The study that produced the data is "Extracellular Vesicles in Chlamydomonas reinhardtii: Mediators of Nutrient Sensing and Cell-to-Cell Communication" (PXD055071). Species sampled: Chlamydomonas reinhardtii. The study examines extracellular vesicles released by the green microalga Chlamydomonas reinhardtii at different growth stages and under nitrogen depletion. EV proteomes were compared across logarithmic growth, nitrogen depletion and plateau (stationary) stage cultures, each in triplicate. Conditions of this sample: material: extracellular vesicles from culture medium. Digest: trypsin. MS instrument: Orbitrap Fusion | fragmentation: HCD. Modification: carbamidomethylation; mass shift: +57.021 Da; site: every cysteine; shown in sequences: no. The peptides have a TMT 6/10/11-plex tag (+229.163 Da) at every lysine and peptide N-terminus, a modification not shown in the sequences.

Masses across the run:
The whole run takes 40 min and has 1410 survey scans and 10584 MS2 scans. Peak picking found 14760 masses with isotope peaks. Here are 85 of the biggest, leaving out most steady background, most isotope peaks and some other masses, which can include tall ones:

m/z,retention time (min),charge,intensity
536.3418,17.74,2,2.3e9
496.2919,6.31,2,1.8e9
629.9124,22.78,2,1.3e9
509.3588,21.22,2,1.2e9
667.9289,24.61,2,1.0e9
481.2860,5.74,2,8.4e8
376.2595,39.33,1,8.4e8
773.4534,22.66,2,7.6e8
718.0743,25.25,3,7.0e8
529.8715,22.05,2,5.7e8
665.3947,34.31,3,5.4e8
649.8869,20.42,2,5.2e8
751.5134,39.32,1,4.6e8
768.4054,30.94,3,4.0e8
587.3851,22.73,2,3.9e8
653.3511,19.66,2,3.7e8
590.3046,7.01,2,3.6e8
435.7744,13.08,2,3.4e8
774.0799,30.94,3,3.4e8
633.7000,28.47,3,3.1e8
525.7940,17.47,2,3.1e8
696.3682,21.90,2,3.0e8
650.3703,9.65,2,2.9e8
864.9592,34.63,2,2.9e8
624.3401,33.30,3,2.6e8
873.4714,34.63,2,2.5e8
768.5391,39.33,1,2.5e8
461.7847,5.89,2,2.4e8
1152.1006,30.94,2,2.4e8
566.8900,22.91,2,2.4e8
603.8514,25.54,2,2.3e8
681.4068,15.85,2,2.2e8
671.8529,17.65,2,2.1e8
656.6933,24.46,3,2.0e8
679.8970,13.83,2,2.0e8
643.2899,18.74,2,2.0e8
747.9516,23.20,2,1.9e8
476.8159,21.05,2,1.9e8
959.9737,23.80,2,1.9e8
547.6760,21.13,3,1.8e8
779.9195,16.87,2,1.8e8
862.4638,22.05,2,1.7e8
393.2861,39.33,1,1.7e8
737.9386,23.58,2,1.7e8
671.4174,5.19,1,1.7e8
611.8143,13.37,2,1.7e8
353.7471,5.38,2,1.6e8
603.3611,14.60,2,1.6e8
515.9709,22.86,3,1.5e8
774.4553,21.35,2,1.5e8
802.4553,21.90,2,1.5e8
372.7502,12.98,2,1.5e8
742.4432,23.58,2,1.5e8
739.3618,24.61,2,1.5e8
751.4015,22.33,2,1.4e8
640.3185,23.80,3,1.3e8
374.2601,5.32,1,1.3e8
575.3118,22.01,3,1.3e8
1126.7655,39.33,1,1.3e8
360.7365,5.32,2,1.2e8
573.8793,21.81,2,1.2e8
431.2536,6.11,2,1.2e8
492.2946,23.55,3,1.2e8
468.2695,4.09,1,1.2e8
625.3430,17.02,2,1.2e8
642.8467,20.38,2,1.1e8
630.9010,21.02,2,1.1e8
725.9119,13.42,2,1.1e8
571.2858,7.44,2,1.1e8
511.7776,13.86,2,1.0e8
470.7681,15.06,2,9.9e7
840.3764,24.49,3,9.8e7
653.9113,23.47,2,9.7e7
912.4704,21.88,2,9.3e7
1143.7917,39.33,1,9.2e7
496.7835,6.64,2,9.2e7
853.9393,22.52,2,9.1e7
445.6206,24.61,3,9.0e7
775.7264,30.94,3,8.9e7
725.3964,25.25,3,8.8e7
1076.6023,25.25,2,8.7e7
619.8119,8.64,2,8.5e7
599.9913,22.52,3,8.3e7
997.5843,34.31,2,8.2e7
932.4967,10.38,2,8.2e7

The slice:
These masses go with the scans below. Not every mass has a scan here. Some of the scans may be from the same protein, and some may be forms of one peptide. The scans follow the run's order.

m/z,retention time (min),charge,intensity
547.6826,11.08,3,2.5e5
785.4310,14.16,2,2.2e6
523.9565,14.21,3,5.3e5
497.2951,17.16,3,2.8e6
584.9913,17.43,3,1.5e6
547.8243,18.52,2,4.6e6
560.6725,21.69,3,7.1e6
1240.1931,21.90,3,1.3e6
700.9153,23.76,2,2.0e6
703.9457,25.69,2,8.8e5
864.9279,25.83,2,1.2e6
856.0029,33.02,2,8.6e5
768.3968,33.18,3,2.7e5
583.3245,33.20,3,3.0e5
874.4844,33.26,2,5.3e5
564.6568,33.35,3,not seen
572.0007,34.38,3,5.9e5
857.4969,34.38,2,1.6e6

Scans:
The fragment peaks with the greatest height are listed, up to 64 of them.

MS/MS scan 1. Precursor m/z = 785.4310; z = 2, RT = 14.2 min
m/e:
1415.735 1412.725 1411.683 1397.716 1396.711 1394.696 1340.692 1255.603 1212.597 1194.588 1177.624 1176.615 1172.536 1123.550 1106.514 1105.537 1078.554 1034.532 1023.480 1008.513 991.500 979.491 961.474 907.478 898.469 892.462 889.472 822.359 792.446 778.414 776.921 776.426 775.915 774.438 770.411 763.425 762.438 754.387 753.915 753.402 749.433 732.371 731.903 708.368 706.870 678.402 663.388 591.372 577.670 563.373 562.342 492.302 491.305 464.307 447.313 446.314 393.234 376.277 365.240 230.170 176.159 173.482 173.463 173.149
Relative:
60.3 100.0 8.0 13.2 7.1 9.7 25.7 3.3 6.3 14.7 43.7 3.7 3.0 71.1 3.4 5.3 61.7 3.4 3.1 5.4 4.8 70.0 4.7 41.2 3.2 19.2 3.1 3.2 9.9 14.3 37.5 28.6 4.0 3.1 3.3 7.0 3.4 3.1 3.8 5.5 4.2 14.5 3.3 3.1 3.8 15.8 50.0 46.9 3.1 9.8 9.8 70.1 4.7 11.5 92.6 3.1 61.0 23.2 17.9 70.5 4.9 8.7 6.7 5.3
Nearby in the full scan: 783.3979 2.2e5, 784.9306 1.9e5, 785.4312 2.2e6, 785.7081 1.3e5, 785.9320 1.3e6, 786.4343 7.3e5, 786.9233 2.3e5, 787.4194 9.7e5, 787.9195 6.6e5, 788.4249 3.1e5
Ions assigned: 376.277 -> y1, 447.313 -> y2, 562.342 -> y3, 663.388 -> y4, 778.414 -> y5, 892.462 -> y6, 979.491 -> y7, 1078.554 -> y8, 1177.624 -> y9, 393.234 -> b1, 492.302 -> b2, 591.372 -> b3, 678.402 -> b4, 792.446 -> b5, 907.478 -> b6, 1008.513 -> b7, 1123.550 -> b8, 1194.588 -> b9, 961.474 -> y7-H2O, 774.438 -> b5-H2O, 889.472 -> b6-H2O, 991.500 -> b7-NH3, 1105.537 -> b8-H2O, 1106.514 -> b8-NH3, 365.240 -> a1, 464.307 -> a2, 563.373 -> a3, 776.426 -> precursor-H2O++, 776.921 -> precursor-NH3++, 230.170 -> intact tag
Best candidate: YVVSNDTDAK, probability 99%
Protein: Serine/threonine protein phosphatase 2A regulatory subunit (CHLRE_13g567800v5, A8HS05)

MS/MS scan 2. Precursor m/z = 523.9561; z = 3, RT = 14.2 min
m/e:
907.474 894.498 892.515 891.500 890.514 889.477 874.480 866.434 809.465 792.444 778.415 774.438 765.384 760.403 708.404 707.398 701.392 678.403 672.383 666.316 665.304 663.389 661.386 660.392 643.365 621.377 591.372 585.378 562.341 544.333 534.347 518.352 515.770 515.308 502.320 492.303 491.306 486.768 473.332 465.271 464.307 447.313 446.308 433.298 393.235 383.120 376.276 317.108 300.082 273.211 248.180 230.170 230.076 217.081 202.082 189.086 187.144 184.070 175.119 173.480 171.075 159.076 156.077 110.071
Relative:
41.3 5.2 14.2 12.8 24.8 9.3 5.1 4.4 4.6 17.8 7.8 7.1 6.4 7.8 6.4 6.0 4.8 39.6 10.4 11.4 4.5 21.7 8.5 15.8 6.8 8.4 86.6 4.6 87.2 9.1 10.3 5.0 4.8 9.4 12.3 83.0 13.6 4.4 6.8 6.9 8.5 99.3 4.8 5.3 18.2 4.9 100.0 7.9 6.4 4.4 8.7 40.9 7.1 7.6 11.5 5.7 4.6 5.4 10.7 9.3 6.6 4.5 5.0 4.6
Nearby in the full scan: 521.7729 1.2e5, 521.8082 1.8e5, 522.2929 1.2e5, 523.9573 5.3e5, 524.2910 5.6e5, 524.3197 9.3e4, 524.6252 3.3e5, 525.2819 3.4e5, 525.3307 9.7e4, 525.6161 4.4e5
Same neutral mass as scan 1, at another charge and at about the same time. The peaks in common include that scan's b4, b5, b6, y1, y2, y3, y4 and y5.
Ions assigned: 376.276 -> y1, 447.313 -> y2, 562.341 -> y3, 663.389 -> y4, 778.415 -> y5, 393.235 -> b1, 492.303 -> b2, 591.372 -> b3, 678.403 -> b4, 792.444 -> b5, 907.474 -> b6, 544.333 -> y3-H2O, 760.403 -> y5-H2O, 660.392 -> b4-H2O, 774.438 -> b5-H2O, 464.307 -> a2, 184.070 -> internal-SN-H2O, 189.086 -> internal-DT-CO, 202.082 -> internal-SN, 217.081 -> internal-DT, 230.076 -> internal-ND, 317.108 -> internal-SND, 230.170 -> intact tag
Best candidate: YVVSNDTDAK, probability 99%
Protein: Serine/threonine protein phosphatase 2A regulatory subunit (CHLRE_13g567800v5, A8HS05)

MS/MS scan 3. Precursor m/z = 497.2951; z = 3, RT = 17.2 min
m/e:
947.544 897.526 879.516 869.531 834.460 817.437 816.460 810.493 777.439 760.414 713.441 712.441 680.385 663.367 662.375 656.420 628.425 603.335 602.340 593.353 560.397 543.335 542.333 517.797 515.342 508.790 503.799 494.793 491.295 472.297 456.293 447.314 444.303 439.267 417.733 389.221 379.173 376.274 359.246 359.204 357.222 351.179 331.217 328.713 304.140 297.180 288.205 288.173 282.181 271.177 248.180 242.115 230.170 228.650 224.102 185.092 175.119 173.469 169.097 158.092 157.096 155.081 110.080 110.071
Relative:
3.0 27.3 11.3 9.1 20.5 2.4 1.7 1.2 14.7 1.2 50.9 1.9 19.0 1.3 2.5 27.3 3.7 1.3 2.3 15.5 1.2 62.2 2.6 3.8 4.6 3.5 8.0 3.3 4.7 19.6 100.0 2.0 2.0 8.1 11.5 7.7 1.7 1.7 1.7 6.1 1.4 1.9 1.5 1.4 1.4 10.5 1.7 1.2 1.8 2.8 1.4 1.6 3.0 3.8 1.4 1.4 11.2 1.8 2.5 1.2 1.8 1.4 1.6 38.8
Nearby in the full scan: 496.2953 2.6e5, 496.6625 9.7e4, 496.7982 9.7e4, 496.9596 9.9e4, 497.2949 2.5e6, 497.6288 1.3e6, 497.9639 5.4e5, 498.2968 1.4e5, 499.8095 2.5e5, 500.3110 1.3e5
Ions assigned: 175.119 -> y1, 288.205 -> y2, 456.293 -> y4, 228.650 -> y4++, 593.353 -> y5, 297.180 -> y5++, 680.385 -> y6, 777.439 -> y7, 389.221 -> y7++, 834.460 -> y8, 417.733 -> y8++, 947.544 -> y9, 472.297 -> b2, 543.335 -> b3, 656.420 -> b4, 713.441 -> b5, 810.493 -> b6, 897.526 -> b7, 517.797 -> b8++, 158.092 -> y1-NH3, 271.177 -> y2-NH3, 439.267 -> y4-NH3, 662.375 -> y6-H2O, 760.414 -> y7-NH3, 817.437 -> y8-NH3, 879.516 -> b7-H2O, 508.790 -> b8-H2O++, 331.217 -> a1, 444.303 -> a2, 515.342 -> a3, 628.425 -> a4, 869.531 -> a7, 491.295 -> precursor-H2O+++, 155.081 -> internal-GP, 157.096 -> internal-PS-CO, 169.097 -> internal-PA, 185.092 -> internal-PS, 224.102 -> internal-GPS-H2O, 242.115 -> internal-GPS, 282.181 -> internal-PAI, 379.173 -> internal-GPSH, 110.071 -> H immonium, 230.170 -> intact tag
Best candidate: ELALGPSHPAIR, probability 99%
Protein: Aspartate aminotransferase (CHLRE_09g387726v5, A8J129)

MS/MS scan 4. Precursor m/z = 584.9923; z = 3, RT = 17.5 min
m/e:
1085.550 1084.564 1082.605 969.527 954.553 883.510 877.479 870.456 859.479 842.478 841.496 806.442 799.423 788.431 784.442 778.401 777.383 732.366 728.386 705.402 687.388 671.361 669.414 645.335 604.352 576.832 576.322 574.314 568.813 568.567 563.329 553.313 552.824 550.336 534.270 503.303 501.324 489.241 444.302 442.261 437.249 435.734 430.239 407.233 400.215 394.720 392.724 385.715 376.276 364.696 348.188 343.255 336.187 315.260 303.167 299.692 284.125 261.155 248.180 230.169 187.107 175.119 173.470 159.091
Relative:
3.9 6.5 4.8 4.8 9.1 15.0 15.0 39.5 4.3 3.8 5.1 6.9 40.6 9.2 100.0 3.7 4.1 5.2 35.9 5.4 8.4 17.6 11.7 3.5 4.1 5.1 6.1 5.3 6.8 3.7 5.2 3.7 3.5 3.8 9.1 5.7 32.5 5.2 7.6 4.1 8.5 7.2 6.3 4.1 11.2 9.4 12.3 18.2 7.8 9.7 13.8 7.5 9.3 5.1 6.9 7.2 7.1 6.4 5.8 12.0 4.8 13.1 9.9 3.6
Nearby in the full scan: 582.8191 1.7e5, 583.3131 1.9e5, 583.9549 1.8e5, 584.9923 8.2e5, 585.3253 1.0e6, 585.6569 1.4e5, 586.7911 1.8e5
Ions assigned: 175.119 -> y1, 437.249 -> y3, 574.314 -> y4, 671.361 -> y5, 336.187 -> y5++, 728.386 -> y6, 364.696 -> y6++, 799.423 -> y7, 400.215 -> y7++, 870.456 -> y8, 435.734 -> y8++, 969.527 -> y9, 1084.564 -> y10, 343.255 -> b1, 444.302 -> b2, 501.324 -> b3, 669.414 -> b5, 784.442 -> b6, 883.510 -> b7, 954.553 -> b8, 1082.605 -> b10, 534.270 -> y10-NH3++, 315.260 -> a1, 284.125 -> internal-PAD, 230.169 -> intact tag
Best candidate: LTGPADVAAGPHYVR, probability 99%
Protein: Peptidase S8/S53 domain-containing protein (CHLRE_03g145827v5, A0A2K3DVD5)

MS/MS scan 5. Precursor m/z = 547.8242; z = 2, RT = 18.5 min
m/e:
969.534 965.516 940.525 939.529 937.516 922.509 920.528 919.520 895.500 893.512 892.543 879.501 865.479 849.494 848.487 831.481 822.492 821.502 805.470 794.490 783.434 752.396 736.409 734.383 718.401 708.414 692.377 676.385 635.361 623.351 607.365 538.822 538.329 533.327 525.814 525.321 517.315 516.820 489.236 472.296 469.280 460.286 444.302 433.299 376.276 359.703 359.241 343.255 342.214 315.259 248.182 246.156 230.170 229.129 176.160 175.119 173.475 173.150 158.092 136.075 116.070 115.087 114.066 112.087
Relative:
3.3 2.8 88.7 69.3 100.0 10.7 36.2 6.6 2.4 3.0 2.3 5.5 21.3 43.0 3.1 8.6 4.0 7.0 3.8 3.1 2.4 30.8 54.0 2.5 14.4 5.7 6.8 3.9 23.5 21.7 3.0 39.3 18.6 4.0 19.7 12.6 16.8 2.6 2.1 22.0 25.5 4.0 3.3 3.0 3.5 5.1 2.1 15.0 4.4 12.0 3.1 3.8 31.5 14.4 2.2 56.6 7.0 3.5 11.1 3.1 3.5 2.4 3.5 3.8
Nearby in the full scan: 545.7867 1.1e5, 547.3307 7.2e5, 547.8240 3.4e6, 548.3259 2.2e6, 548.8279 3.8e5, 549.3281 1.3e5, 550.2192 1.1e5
Ions assigned: 175.119 -> y1, 246.156 -> y2, 359.241 -> y3, 460.286 -> y4, 623.351 -> y5, 752.396 -> y6, 343.255 -> b1, 472.296 -> b2, 635.361 -> b3, 736.409 -> b4, 849.494 -> b5, 920.528 -> b6, 158.092 -> y1-NH3, 229.129 -> y2-NH3, 342.214 -> y3-NH3, 734.383 -> y6-H2O, 718.401 -> b4-H2O, 831.481 -> b5-H2O, 315.259 -> a1, 444.302 -> a2, 607.365 -> a3, 708.414 -> a4, 821.502 -> a5, 538.822 -> precursor-H2O++, 112.087 -> R-NH3 immonium, 136.075 -> Y immonium, 230.170 -> intact tag
Best candidate: IEYTLAR, probability 99%
Protein: isocitrate lyase (CHLRE_06g282800v5, A8J244)

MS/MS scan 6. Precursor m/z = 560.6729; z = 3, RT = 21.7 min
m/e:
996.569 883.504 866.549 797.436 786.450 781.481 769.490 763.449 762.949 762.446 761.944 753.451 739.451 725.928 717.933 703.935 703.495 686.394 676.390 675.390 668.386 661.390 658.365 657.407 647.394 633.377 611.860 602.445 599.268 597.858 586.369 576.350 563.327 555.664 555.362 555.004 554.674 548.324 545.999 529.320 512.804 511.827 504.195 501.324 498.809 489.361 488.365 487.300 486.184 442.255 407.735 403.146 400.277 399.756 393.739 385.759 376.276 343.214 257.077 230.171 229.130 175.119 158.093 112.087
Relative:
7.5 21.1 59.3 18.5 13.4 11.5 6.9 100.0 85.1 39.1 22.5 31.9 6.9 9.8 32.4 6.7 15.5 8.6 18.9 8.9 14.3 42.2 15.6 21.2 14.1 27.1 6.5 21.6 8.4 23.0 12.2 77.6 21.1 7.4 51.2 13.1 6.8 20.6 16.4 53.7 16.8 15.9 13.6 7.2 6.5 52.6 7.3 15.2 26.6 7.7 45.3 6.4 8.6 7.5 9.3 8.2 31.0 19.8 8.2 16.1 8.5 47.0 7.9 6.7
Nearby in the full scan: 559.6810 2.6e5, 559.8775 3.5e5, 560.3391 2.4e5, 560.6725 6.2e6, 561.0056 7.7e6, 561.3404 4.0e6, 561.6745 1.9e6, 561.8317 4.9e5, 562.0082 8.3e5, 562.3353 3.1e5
Ions assigned: 175.119 -> y1, 555.362 -> y5, 769.490 -> y7, 866.549 -> y8, 511.827 -> y9++, 576.350 -> y10++, 676.390 -> y12++, 400.277 -> b2, 529.320 -> b3, 658.365 -> b4, 407.735 -> b5++, 563.327 -> b8++, 611.860 -> b9++, 661.390 -> b10++, 717.933 -> b11++, 753.451 -> b12++, 158.093 -> y1-NH3, 229.130 -> y2-NH3, 797.436 -> b5-NH3, 501.324 -> a3, 554.674 -> precursor-H2O+++, 112.087 -> R-NH3 immonium, 230.171 -> intact tag, 555.004 -> precursor-H2O+++ M+1
Best candidate: VAEERPTLPVLAR, probability 99%
Protein: Protein-tyrosine sulfotransferase (CHLRE_09g390350v5, A0A2K3DDK1)

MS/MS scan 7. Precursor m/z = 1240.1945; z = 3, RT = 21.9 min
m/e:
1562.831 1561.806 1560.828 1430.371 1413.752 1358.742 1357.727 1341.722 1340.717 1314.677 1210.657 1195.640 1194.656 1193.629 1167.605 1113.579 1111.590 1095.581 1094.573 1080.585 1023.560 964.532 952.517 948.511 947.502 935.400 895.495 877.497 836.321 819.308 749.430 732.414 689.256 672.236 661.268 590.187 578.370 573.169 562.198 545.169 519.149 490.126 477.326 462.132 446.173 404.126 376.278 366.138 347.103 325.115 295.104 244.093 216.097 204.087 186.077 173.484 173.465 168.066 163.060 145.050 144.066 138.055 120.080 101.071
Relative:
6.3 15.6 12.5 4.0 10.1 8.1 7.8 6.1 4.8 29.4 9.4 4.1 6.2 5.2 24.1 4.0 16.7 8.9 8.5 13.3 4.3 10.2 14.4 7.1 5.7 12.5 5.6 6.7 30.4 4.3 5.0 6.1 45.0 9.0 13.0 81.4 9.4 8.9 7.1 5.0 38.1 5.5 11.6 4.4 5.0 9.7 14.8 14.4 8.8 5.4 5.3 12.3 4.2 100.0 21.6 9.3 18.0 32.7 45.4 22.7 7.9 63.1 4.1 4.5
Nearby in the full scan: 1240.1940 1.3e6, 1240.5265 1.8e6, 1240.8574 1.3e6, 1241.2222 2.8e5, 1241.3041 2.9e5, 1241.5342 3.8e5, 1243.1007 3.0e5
Ions assigned: no ion series assigned
Best candidate: none found

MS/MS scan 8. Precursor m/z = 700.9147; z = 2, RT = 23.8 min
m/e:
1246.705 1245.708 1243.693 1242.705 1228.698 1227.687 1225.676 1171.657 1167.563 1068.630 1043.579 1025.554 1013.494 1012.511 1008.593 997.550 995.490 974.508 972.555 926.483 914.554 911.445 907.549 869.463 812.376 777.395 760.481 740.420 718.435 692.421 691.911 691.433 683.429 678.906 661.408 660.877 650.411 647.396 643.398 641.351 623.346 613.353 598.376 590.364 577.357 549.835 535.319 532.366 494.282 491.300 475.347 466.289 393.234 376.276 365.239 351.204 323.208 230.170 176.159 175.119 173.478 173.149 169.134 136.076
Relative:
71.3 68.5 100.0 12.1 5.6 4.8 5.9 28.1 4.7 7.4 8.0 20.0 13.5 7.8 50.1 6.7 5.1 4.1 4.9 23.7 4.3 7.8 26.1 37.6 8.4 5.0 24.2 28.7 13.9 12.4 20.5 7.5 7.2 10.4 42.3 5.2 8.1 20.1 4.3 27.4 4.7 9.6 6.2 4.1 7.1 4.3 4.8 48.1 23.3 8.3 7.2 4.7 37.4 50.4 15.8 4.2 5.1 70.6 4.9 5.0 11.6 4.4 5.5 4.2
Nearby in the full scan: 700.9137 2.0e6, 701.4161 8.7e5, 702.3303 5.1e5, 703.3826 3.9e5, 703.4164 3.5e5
Ions assigned: 376.276 -> y1, 475.347 -> y2, 532.366 -> y3, 661.408 -> y4, 760.481 -> y5, 907.549 -> y6, 1008.593 -> y7, 393.234 -> b1, 494.282 -> b2, 641.351 -> b3, 740.420 -> b4, 869.463 -> b5, 926.483 -> b6, 1025.554 -> b7, 643.398 -> y4-H2O, 623.346 -> b3-H2O, 365.239 -> a1, 466.289 -> a2, 613.353 -> a3, 691.911 -> precursor-H2O++, 136.076 -> Y immonium, 230.170 -> intact tag
Best candidate: YTFVEGVK, probability 99%
Protein: Uncharacterized protein (CHLRE_09g397200v5, A0A2K3DD34)

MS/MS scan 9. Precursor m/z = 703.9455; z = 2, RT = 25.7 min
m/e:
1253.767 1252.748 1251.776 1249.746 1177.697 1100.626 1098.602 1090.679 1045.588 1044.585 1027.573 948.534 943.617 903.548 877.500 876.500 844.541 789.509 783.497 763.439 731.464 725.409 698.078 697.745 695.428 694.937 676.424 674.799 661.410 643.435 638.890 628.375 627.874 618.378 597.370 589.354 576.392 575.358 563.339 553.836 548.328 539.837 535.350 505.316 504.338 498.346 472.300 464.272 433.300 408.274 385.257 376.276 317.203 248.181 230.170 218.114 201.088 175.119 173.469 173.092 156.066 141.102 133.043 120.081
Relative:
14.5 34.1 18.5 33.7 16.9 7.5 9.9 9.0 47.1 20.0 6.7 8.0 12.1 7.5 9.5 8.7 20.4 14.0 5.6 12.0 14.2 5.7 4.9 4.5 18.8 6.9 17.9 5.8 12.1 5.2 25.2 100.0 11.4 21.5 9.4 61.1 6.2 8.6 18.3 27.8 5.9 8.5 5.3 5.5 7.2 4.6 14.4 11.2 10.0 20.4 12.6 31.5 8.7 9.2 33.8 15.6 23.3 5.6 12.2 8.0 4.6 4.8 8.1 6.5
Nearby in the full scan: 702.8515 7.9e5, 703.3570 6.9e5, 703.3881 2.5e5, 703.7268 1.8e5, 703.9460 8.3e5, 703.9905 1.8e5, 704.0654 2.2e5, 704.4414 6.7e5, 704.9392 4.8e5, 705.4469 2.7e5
Ions assigned: 376.276 -> y1, 504.338 -> y2, 618.378 -> y3, 731.464 -> y4, 844.541 -> y5, 943.617 -> y6, 1090.679 -> y7, 317.203 -> b1, 464.272 -> b2, 563.339 -> b3, 676.424 -> b4, 789.509 -> b5, 903.548 -> b6, 535.350 -> a3, 694.937 -> precursor-H2O++, 695.428 -> precursor-NH3++, 120.081 -> F immonium, 230.170 -> intact tag
Best candidate: SFVLINQK, probability 99%
Protein: Uncharacterized protein (CHLRE_09g397200v5, A0A2K3DD34)

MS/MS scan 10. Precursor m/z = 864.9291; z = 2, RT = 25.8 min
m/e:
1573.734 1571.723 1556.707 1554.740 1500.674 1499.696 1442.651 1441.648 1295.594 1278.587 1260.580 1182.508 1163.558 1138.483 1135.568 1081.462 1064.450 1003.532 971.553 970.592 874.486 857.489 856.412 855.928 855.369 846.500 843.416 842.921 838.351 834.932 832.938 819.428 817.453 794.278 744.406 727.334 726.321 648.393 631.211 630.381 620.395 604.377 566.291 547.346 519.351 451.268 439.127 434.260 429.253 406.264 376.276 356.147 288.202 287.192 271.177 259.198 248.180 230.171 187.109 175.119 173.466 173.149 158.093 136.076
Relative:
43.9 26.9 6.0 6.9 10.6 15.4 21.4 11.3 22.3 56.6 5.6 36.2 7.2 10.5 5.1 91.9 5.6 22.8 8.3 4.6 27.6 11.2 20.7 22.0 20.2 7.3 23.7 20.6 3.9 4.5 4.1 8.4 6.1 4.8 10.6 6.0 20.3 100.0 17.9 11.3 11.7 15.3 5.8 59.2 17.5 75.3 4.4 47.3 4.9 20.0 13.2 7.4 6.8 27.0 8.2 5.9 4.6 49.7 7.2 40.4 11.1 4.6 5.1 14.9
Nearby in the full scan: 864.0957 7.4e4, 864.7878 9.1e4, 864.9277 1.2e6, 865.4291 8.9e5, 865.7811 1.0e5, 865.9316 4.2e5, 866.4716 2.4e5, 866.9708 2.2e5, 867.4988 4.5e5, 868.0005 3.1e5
Ions assigned: 175.119 -> y1, 288.202 -> y2, 451.268 -> y3, 566.291 -> y4, 726.321 -> y5, 855.369 -> y6, 1081.462 -> y8, 1182.508 -> y9, 1295.594 -> y10, 1442.651 -> y11, 287.192 -> b1, 434.260 -> b2, 547.346 -> b3, 648.393 -> b4, 874.486 -> b6, 1003.532 -> b7, 1163.558 -> b8, 1278.587 -> b9, 1441.648 -> b10, 1554.740 -> b11, 158.093 -> y1-NH3, 271.177 -> y2-NH3, 838.351 -> y6-NH3, 1064.450 -> y8-NH3, 630.381 -> b4-H2O, 1260.580 -> b9-H2O, 259.198 -> a1, 406.264 -> a2, 519.351 -> a3, 620.395 -> a4, 1135.568 -> a8, 855.928 -> precursor-H2O++, 856.412 -> precursor-NH3++, 356.147 -> internal-PEE, 439.127 -> internal-CDY, 136.076 -> Y immonium, 230.171 -> intact tag
Best candidate: GFLTPEECDYIR, probability 99%
Protein: procollagen-proline 4-dioxygenase (CHLRE_14g626200v5, A0A2K3CYD1)

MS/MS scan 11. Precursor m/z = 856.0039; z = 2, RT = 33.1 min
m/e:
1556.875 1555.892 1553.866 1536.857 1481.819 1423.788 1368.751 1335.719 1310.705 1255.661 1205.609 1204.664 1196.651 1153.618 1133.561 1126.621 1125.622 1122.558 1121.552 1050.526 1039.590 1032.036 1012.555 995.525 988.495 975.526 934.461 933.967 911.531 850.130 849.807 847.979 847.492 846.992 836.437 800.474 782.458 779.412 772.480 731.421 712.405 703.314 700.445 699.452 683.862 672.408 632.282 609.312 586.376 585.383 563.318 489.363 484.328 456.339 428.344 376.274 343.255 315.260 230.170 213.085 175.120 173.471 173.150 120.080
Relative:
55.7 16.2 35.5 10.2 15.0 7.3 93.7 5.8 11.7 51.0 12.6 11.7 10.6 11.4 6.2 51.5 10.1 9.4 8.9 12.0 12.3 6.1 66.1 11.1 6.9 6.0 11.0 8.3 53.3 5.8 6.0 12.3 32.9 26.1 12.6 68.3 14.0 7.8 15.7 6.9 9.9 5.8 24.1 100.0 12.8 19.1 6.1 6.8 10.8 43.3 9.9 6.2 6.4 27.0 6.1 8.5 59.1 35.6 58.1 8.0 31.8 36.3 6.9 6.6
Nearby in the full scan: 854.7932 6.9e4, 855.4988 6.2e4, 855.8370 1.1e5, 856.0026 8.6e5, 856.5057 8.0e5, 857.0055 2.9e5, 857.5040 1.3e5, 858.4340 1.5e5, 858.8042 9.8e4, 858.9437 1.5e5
Ions assigned: 175.120 -> y1, 586.376 -> y5, 699.452 -> y6, 911.531 -> y8, 1039.590 -> y9, 1126.621 -> y10, 1255.661 -> y11, 1368.751 -> y12, 343.255 -> b1, 456.339 -> b2, 585.383 -> b3, 672.408 -> b4, 800.474 -> b5, 1012.555 -> b7, 1125.622 -> b8, 1196.651 -> b9, 1310.705 -> b10, 1423.788 -> b11, 1536.857 -> b12, 782.458 -> b5-H2O, 995.525 -> b7-NH3, 315.260 -> a1, 428.344 -> a2, 772.480 -> a5, 846.992 -> precursor-H2O++, 847.492 -> precursor-NH3++, 213.085 -> internal-PD, 230.170 -> intact tag
Best candidate: IIESQPDLANLLR, probability 99%
Protein: Peptidase S8/S53 domain-containing protein (CHLRE_03g145827v5, A0A2K3DVD5)

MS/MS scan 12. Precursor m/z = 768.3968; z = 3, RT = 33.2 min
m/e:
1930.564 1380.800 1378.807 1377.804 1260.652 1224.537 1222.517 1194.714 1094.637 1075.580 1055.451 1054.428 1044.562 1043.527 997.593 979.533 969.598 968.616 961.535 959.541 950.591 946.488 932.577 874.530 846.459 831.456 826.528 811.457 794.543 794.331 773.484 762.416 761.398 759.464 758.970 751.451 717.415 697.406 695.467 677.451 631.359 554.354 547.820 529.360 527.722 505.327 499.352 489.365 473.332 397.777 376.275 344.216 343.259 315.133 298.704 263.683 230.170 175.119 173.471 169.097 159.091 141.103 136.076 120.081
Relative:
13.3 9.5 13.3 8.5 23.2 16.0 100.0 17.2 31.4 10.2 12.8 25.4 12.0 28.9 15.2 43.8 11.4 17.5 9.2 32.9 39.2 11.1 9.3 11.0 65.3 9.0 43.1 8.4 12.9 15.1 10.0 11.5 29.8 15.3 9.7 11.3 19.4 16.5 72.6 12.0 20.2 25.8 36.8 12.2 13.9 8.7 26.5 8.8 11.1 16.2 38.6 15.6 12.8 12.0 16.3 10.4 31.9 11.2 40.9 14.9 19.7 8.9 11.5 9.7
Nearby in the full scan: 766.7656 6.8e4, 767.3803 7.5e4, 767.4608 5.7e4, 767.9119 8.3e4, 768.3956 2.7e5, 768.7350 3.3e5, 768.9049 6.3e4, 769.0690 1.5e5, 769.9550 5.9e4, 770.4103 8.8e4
Ions assigned: 175.119 -> y1, 761.398 -> y6, 946.488 -> y8, 1043.527 -> y9, 344.216 -> b1, 554.354 -> b3, 717.415 -> b4, 846.459 -> b5, 959.541 -> b6, 1260.652 -> b8, 697.406 -> y6-CH4SO, 979.533 -> y9-CH4SO, 136.076 -> Y immonium, 159.091 -> W immonium, 230.170 -> intact tag
Best candidate: NPIYEIWDPANPTQLM[Oxidation]R, probability 70%
Protein: Uncharacterized protein (CHLRE_11g467540v5, A8JF41), if the peptide is right

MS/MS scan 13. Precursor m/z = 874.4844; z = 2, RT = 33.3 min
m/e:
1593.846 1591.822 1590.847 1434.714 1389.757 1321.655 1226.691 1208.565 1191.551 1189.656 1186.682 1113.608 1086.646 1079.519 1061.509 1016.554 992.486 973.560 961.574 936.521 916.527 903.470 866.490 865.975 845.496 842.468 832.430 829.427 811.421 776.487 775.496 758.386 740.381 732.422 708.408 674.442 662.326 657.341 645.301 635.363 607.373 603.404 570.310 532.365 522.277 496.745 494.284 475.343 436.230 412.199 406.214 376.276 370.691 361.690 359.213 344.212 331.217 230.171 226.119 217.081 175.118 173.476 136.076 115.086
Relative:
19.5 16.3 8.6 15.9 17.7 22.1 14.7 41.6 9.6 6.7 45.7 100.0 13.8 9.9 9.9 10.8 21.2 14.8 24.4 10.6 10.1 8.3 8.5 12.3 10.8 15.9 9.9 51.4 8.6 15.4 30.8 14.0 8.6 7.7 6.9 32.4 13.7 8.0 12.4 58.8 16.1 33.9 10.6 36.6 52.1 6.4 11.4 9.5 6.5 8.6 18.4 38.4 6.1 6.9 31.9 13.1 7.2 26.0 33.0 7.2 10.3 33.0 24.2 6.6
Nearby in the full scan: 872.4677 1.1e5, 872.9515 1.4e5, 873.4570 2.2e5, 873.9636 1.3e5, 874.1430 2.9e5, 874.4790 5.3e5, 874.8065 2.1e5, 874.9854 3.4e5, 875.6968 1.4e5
Ions assigned: 175.118 -> y1, 436.230 -> y3, 662.326 -> y5, 832.430 -> y7, 903.470 -> y8, 1016.554 -> y9, 1113.608 -> y10, 1226.691 -> y11, 1389.757 -> y12, 359.213 -> b1, 522.277 -> b2, 635.363 -> b3, 732.422 -> b4, 845.496 -> b5, 916.527 -> b6, 973.560 -> b7, 1086.646 -> b8, 645.301 -> y5-NH3, 758.386 -> y6-NH3, 331.217 -> a1, 494.284 -> a2, 607.373 -> a3, 865.975 -> precursor-NH3++, 136.076 -> Y immonium, 230.171 -> intact tag
Best candidate: EYLPIAGLPEFNR, probability 99%
Protein: Aspartate aminotransferase (CHLRE_09g387726v5, A8J129)

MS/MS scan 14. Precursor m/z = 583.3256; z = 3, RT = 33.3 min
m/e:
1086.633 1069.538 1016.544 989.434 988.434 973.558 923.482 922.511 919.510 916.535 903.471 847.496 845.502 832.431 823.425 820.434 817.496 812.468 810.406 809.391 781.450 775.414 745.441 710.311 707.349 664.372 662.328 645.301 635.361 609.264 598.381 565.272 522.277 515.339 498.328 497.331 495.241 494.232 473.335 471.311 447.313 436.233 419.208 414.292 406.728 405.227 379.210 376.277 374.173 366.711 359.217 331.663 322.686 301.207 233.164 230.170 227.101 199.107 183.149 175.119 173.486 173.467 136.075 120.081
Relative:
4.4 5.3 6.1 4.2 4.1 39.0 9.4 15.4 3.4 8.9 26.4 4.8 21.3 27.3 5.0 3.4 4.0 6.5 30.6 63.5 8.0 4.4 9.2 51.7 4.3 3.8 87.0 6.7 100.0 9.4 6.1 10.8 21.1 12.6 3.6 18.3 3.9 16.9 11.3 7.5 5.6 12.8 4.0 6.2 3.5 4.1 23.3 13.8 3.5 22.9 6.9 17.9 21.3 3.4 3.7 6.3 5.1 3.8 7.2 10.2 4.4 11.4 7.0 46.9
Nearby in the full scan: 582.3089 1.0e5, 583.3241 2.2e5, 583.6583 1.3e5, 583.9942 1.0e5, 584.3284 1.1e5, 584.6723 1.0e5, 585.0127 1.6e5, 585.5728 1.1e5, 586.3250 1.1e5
Same neutral mass as scan 13, in a different charge state and at about the same time. Shared peaks include that scan's b7, b8, y1, y3, y5, y7, y8 and y9.
Ions assigned: 175.119 -> y1, 436.233 -> y3, 565.272 -> y4, 662.328 -> y5, 331.663 -> y5++, 775.414 -> y6, 832.431 -> y7, 903.471 -> y8, 1016.544 -> y9, 359.217 -> b1, 522.277 -> b2, 635.361 -> b3, 845.502 -> b5, 916.535 -> b6, 973.558 -> b7, 1086.633 -> b8, 419.208 -> y3-NH3, 645.301 -> y5-NH3, 379.210 -> y6-H2O++, 374.173 -> internal-PEF, 120.081 -> F immonium, 136.075 -> Y immonium, 230.170 -> intact tag
Best candidate: EYLPIAGLPEFNR, probability 99%
Protein: Aspartate aminotransferase (CHLRE_09g387726v5, A8J129)

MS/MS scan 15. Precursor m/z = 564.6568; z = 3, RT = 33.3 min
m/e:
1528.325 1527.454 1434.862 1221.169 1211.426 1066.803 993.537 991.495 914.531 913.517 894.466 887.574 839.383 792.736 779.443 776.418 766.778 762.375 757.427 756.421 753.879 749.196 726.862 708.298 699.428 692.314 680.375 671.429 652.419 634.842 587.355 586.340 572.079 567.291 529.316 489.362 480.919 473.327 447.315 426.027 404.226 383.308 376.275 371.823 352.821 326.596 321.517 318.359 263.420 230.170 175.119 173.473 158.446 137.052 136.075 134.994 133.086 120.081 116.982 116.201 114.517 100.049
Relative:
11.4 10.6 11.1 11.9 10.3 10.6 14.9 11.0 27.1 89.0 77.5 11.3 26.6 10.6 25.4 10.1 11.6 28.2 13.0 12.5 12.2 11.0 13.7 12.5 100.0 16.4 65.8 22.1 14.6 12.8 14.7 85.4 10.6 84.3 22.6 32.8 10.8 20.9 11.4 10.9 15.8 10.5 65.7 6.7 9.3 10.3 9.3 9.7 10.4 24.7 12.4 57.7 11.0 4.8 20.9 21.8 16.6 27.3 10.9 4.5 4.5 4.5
Ions assigned: 175.119 -> y1, 404.226 -> y3, 567.291 -> y4, 680.375 -> y5, 779.443 -> y6, 894.466 -> y7, 993.537 -> y8, 529.316 -> b3, 586.340 -> b4, 699.428 -> b5, 913.517 -> b7, 671.429 -> a5, 136.075 -> Y immonium, 230.170 -> intact tag
Best candidate: EVAGLVDVLYQTR, probability 99%
Protein: aspartate carbamoyltransferase (CHLRE_02g079700v5, A0A2K3E0J4)

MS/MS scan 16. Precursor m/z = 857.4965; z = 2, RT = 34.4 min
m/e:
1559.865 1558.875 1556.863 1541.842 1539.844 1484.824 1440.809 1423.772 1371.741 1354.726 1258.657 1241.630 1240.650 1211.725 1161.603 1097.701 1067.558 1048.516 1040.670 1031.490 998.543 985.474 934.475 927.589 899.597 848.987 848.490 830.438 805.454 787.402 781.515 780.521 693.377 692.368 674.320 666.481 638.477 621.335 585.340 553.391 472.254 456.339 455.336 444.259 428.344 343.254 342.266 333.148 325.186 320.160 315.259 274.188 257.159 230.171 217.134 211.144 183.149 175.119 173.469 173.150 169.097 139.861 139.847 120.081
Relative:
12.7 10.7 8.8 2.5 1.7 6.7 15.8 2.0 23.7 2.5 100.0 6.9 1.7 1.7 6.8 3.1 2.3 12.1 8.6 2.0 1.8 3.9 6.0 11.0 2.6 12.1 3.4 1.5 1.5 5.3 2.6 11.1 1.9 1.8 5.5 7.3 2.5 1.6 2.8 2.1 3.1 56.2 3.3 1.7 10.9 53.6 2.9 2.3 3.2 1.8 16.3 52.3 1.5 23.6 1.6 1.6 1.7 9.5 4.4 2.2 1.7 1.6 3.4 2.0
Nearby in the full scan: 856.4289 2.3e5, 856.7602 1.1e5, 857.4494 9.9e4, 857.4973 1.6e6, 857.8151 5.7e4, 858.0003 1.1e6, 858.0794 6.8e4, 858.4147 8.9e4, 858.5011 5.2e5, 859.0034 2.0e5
Ions assigned: 175.119 -> y1, 274.188 -> y2, 674.320 -> y6, 787.402 -> y7, 934.475 -> y8, 1048.516 -> y9, 1161.603 -> y10, 1258.657 -> y11, 1371.741 -> y12, 343.254 -> b1, 456.339 -> b2, 553.391 -> b3, 666.481 -> b4, 780.521 -> b5, 927.589 -> b6, 1040.670 -> b7, 1097.701 -> b8, 1211.725 -> b9, 1440.809 -> b11, 257.159 -> y2-NH3, 1031.490 -> y9-NH3, 1240.650 -> y11-H2O, 1241.630 -> y11-NH3, 1354.726 -> y12-NH3, 1423.772 -> b11-NH3, 315.259 -> a1, 428.344 -> a2, 638.477 -> a4, 899.597 -> a6, 848.490 -> precursor-H2O++, 848.987 -> precursor-NH3++, 183.149 -> internal-LP-CO, 211.144 -> internal-LP, 325.186 -> internal-PIN, 472.254 -> internal-PINF, 585.340 -> internal-PINFI, 120.081 -> F immonium, 230.171 -> intact tag
Best candidate: LLPINFIGNNDVR, probability 99%
Protein: Uncharacterized protein (CHLRE_02g144010v5, A0A2K3E3Y4)

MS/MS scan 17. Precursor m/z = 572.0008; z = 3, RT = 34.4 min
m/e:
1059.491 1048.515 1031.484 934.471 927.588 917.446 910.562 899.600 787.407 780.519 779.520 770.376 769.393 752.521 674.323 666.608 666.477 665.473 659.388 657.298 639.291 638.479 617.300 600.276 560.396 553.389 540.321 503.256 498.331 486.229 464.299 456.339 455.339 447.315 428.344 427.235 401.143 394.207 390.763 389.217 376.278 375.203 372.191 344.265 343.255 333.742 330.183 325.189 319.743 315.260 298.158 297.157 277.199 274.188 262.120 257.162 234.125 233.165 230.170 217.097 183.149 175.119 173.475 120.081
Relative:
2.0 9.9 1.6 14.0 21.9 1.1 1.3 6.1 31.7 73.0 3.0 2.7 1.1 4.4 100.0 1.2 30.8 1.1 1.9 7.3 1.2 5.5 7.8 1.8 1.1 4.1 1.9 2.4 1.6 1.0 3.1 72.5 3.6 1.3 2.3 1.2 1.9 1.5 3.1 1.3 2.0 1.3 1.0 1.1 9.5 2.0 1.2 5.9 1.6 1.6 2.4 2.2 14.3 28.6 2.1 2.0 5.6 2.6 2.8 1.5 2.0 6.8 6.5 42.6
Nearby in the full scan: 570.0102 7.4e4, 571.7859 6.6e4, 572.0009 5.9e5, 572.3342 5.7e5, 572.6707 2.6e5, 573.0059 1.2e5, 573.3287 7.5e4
The same neutral mass as scan 16, at another charge and at about the same time. Recurring here: scan 16's b5, b6, y1, y2, y6, y7, y8 and y9.
Ions assigned: 175.119 -> y1, 274.188 -> y2, 389.217 -> y3, 503.256 -> y4, 617.300 -> y5, 674.323 -> y6, 787.407 -> y7, 394.207 -> y7++, 934.471 -> y8, 1048.515 -> y9, 343.255 -> b1, 456.339 -> b2, 553.389 -> b3, 666.477 -> b4, 780.519 -> b5, 927.588 -> b6, 257.162 -> y2-NH3, 372.191 -> y3-NH3, 486.229 -> y4-NH3, 600.276 -> y5-NH3, 657.298 -> y6-NH3, 769.393 -> y7-H2O, 770.376 -> y7-NH3, 917.446 -> y8-NH3, 1031.484 -> y9-NH3, 910.562 -> b6-NH3, 315.260 -> a1, 428.344 -> a2, 638.479 -> a4, 752.521 -> a5, 234.125 -> internal-NF-CO, 262.120 -> internal-NF, 325.189 -> internal-PIN, 375.203 -> internal-INF, 401.143 -> internal-GNND, 120.081 -> F immonium, 230.170 -> intact tag
Best candidate: LLPINFIGNNDVR, probability 99%
Protein: Uncharacterized protein (CHLRE_02g144010v5, A0A2K3E3Y4)

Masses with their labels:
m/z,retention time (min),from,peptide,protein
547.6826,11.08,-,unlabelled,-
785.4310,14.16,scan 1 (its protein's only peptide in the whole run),YVVSNDTDAK,Serine/threonine protein phosphatase 2A regulatory subunit (A8HS05) (rests on one peptide)
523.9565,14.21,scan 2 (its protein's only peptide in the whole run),YVVSNDTDAK,Serine/threonine protein phosphatase 2A regulatory subunit (A8HS05) (rests on one peptide)
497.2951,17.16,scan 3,ELALGPSHPAIR,Aspartate aminotransferase (A8J129)
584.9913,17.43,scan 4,LTGPADVAAGPHYVR,Peptidase S8/S53 domain-containing protein (A0A2K3DVD5)
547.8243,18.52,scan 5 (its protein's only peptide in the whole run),IEYTLAR,isocitrate lyase (A8J244) (rests on one peptide)
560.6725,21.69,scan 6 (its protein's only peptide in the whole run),VAEERPTLPVLAR,Protein-tyrosine sulfotransferase (A0A2K3DDK1) (rests on one peptide)
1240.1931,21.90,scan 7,unlabelled,-
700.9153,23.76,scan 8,YTFVEGVK,Uncharacterized protein (A0A2K3DD34)
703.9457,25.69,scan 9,SFVLINQK,Uncharacterized protein (A0A2K3DD34)
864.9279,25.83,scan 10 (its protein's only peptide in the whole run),GFLTPEECDYIR,procollagen-proline 4-dioxygenase (A0A2K3CYD1) (rests on one peptide)
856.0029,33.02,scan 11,IIESQPDLANLLR,Peptidase S8/S53 domain-containing protein (A0A2K3DVD5)
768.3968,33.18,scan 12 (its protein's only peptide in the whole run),NPIYEIWDPANPTQLM[Oxidation]R (uncertain),"Uncharacterized protein (A8JF41), if the peptide is right (rests on one peptide)"
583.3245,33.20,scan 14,EYLPIAGLPEFNR,Aspartate aminotransferase (A8J129)
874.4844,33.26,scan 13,EYLPIAGLPEFNR,Aspartate aminotransferase (A8J129)
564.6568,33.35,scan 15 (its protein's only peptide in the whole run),EVAGLVDVLYQTR,aspartate carbamoyltransferase (A0A2K3E0J4) (rests on one peptide)
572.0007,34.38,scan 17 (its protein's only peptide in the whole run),LLPINFIGNNDVR,Uncharacterized protein (A0A2K3E3Y4) (rests on one peptide)
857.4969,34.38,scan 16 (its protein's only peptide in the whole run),LLPINFIGNNDVR,Uncharacterized protein (A0A2K3E3Y4) (rests on one peptide)

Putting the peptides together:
- Scans 3, 13 and 14: 2 peptides of Aspartate aminotransferase (CHLRE_09g387726v5, A8J129). These scans cover residues 89-101 and 105-116 of its 433 residues.
- Scans 4 and 11: 2 peptides of Peptidase S8/S53 domain-containing protein (CHLRE_03g145827v5, A0A2K3DVD5). These scans cover residues 143-155 and 1378-1392 of its 1512 residues.
- Scans 8 and 9: 2 peptides of Uncharacterized protein (CHLRE_09g397200v5, A0A2K3DD34). These scans cover residues 304-311 and 376-383 of its 547 residues.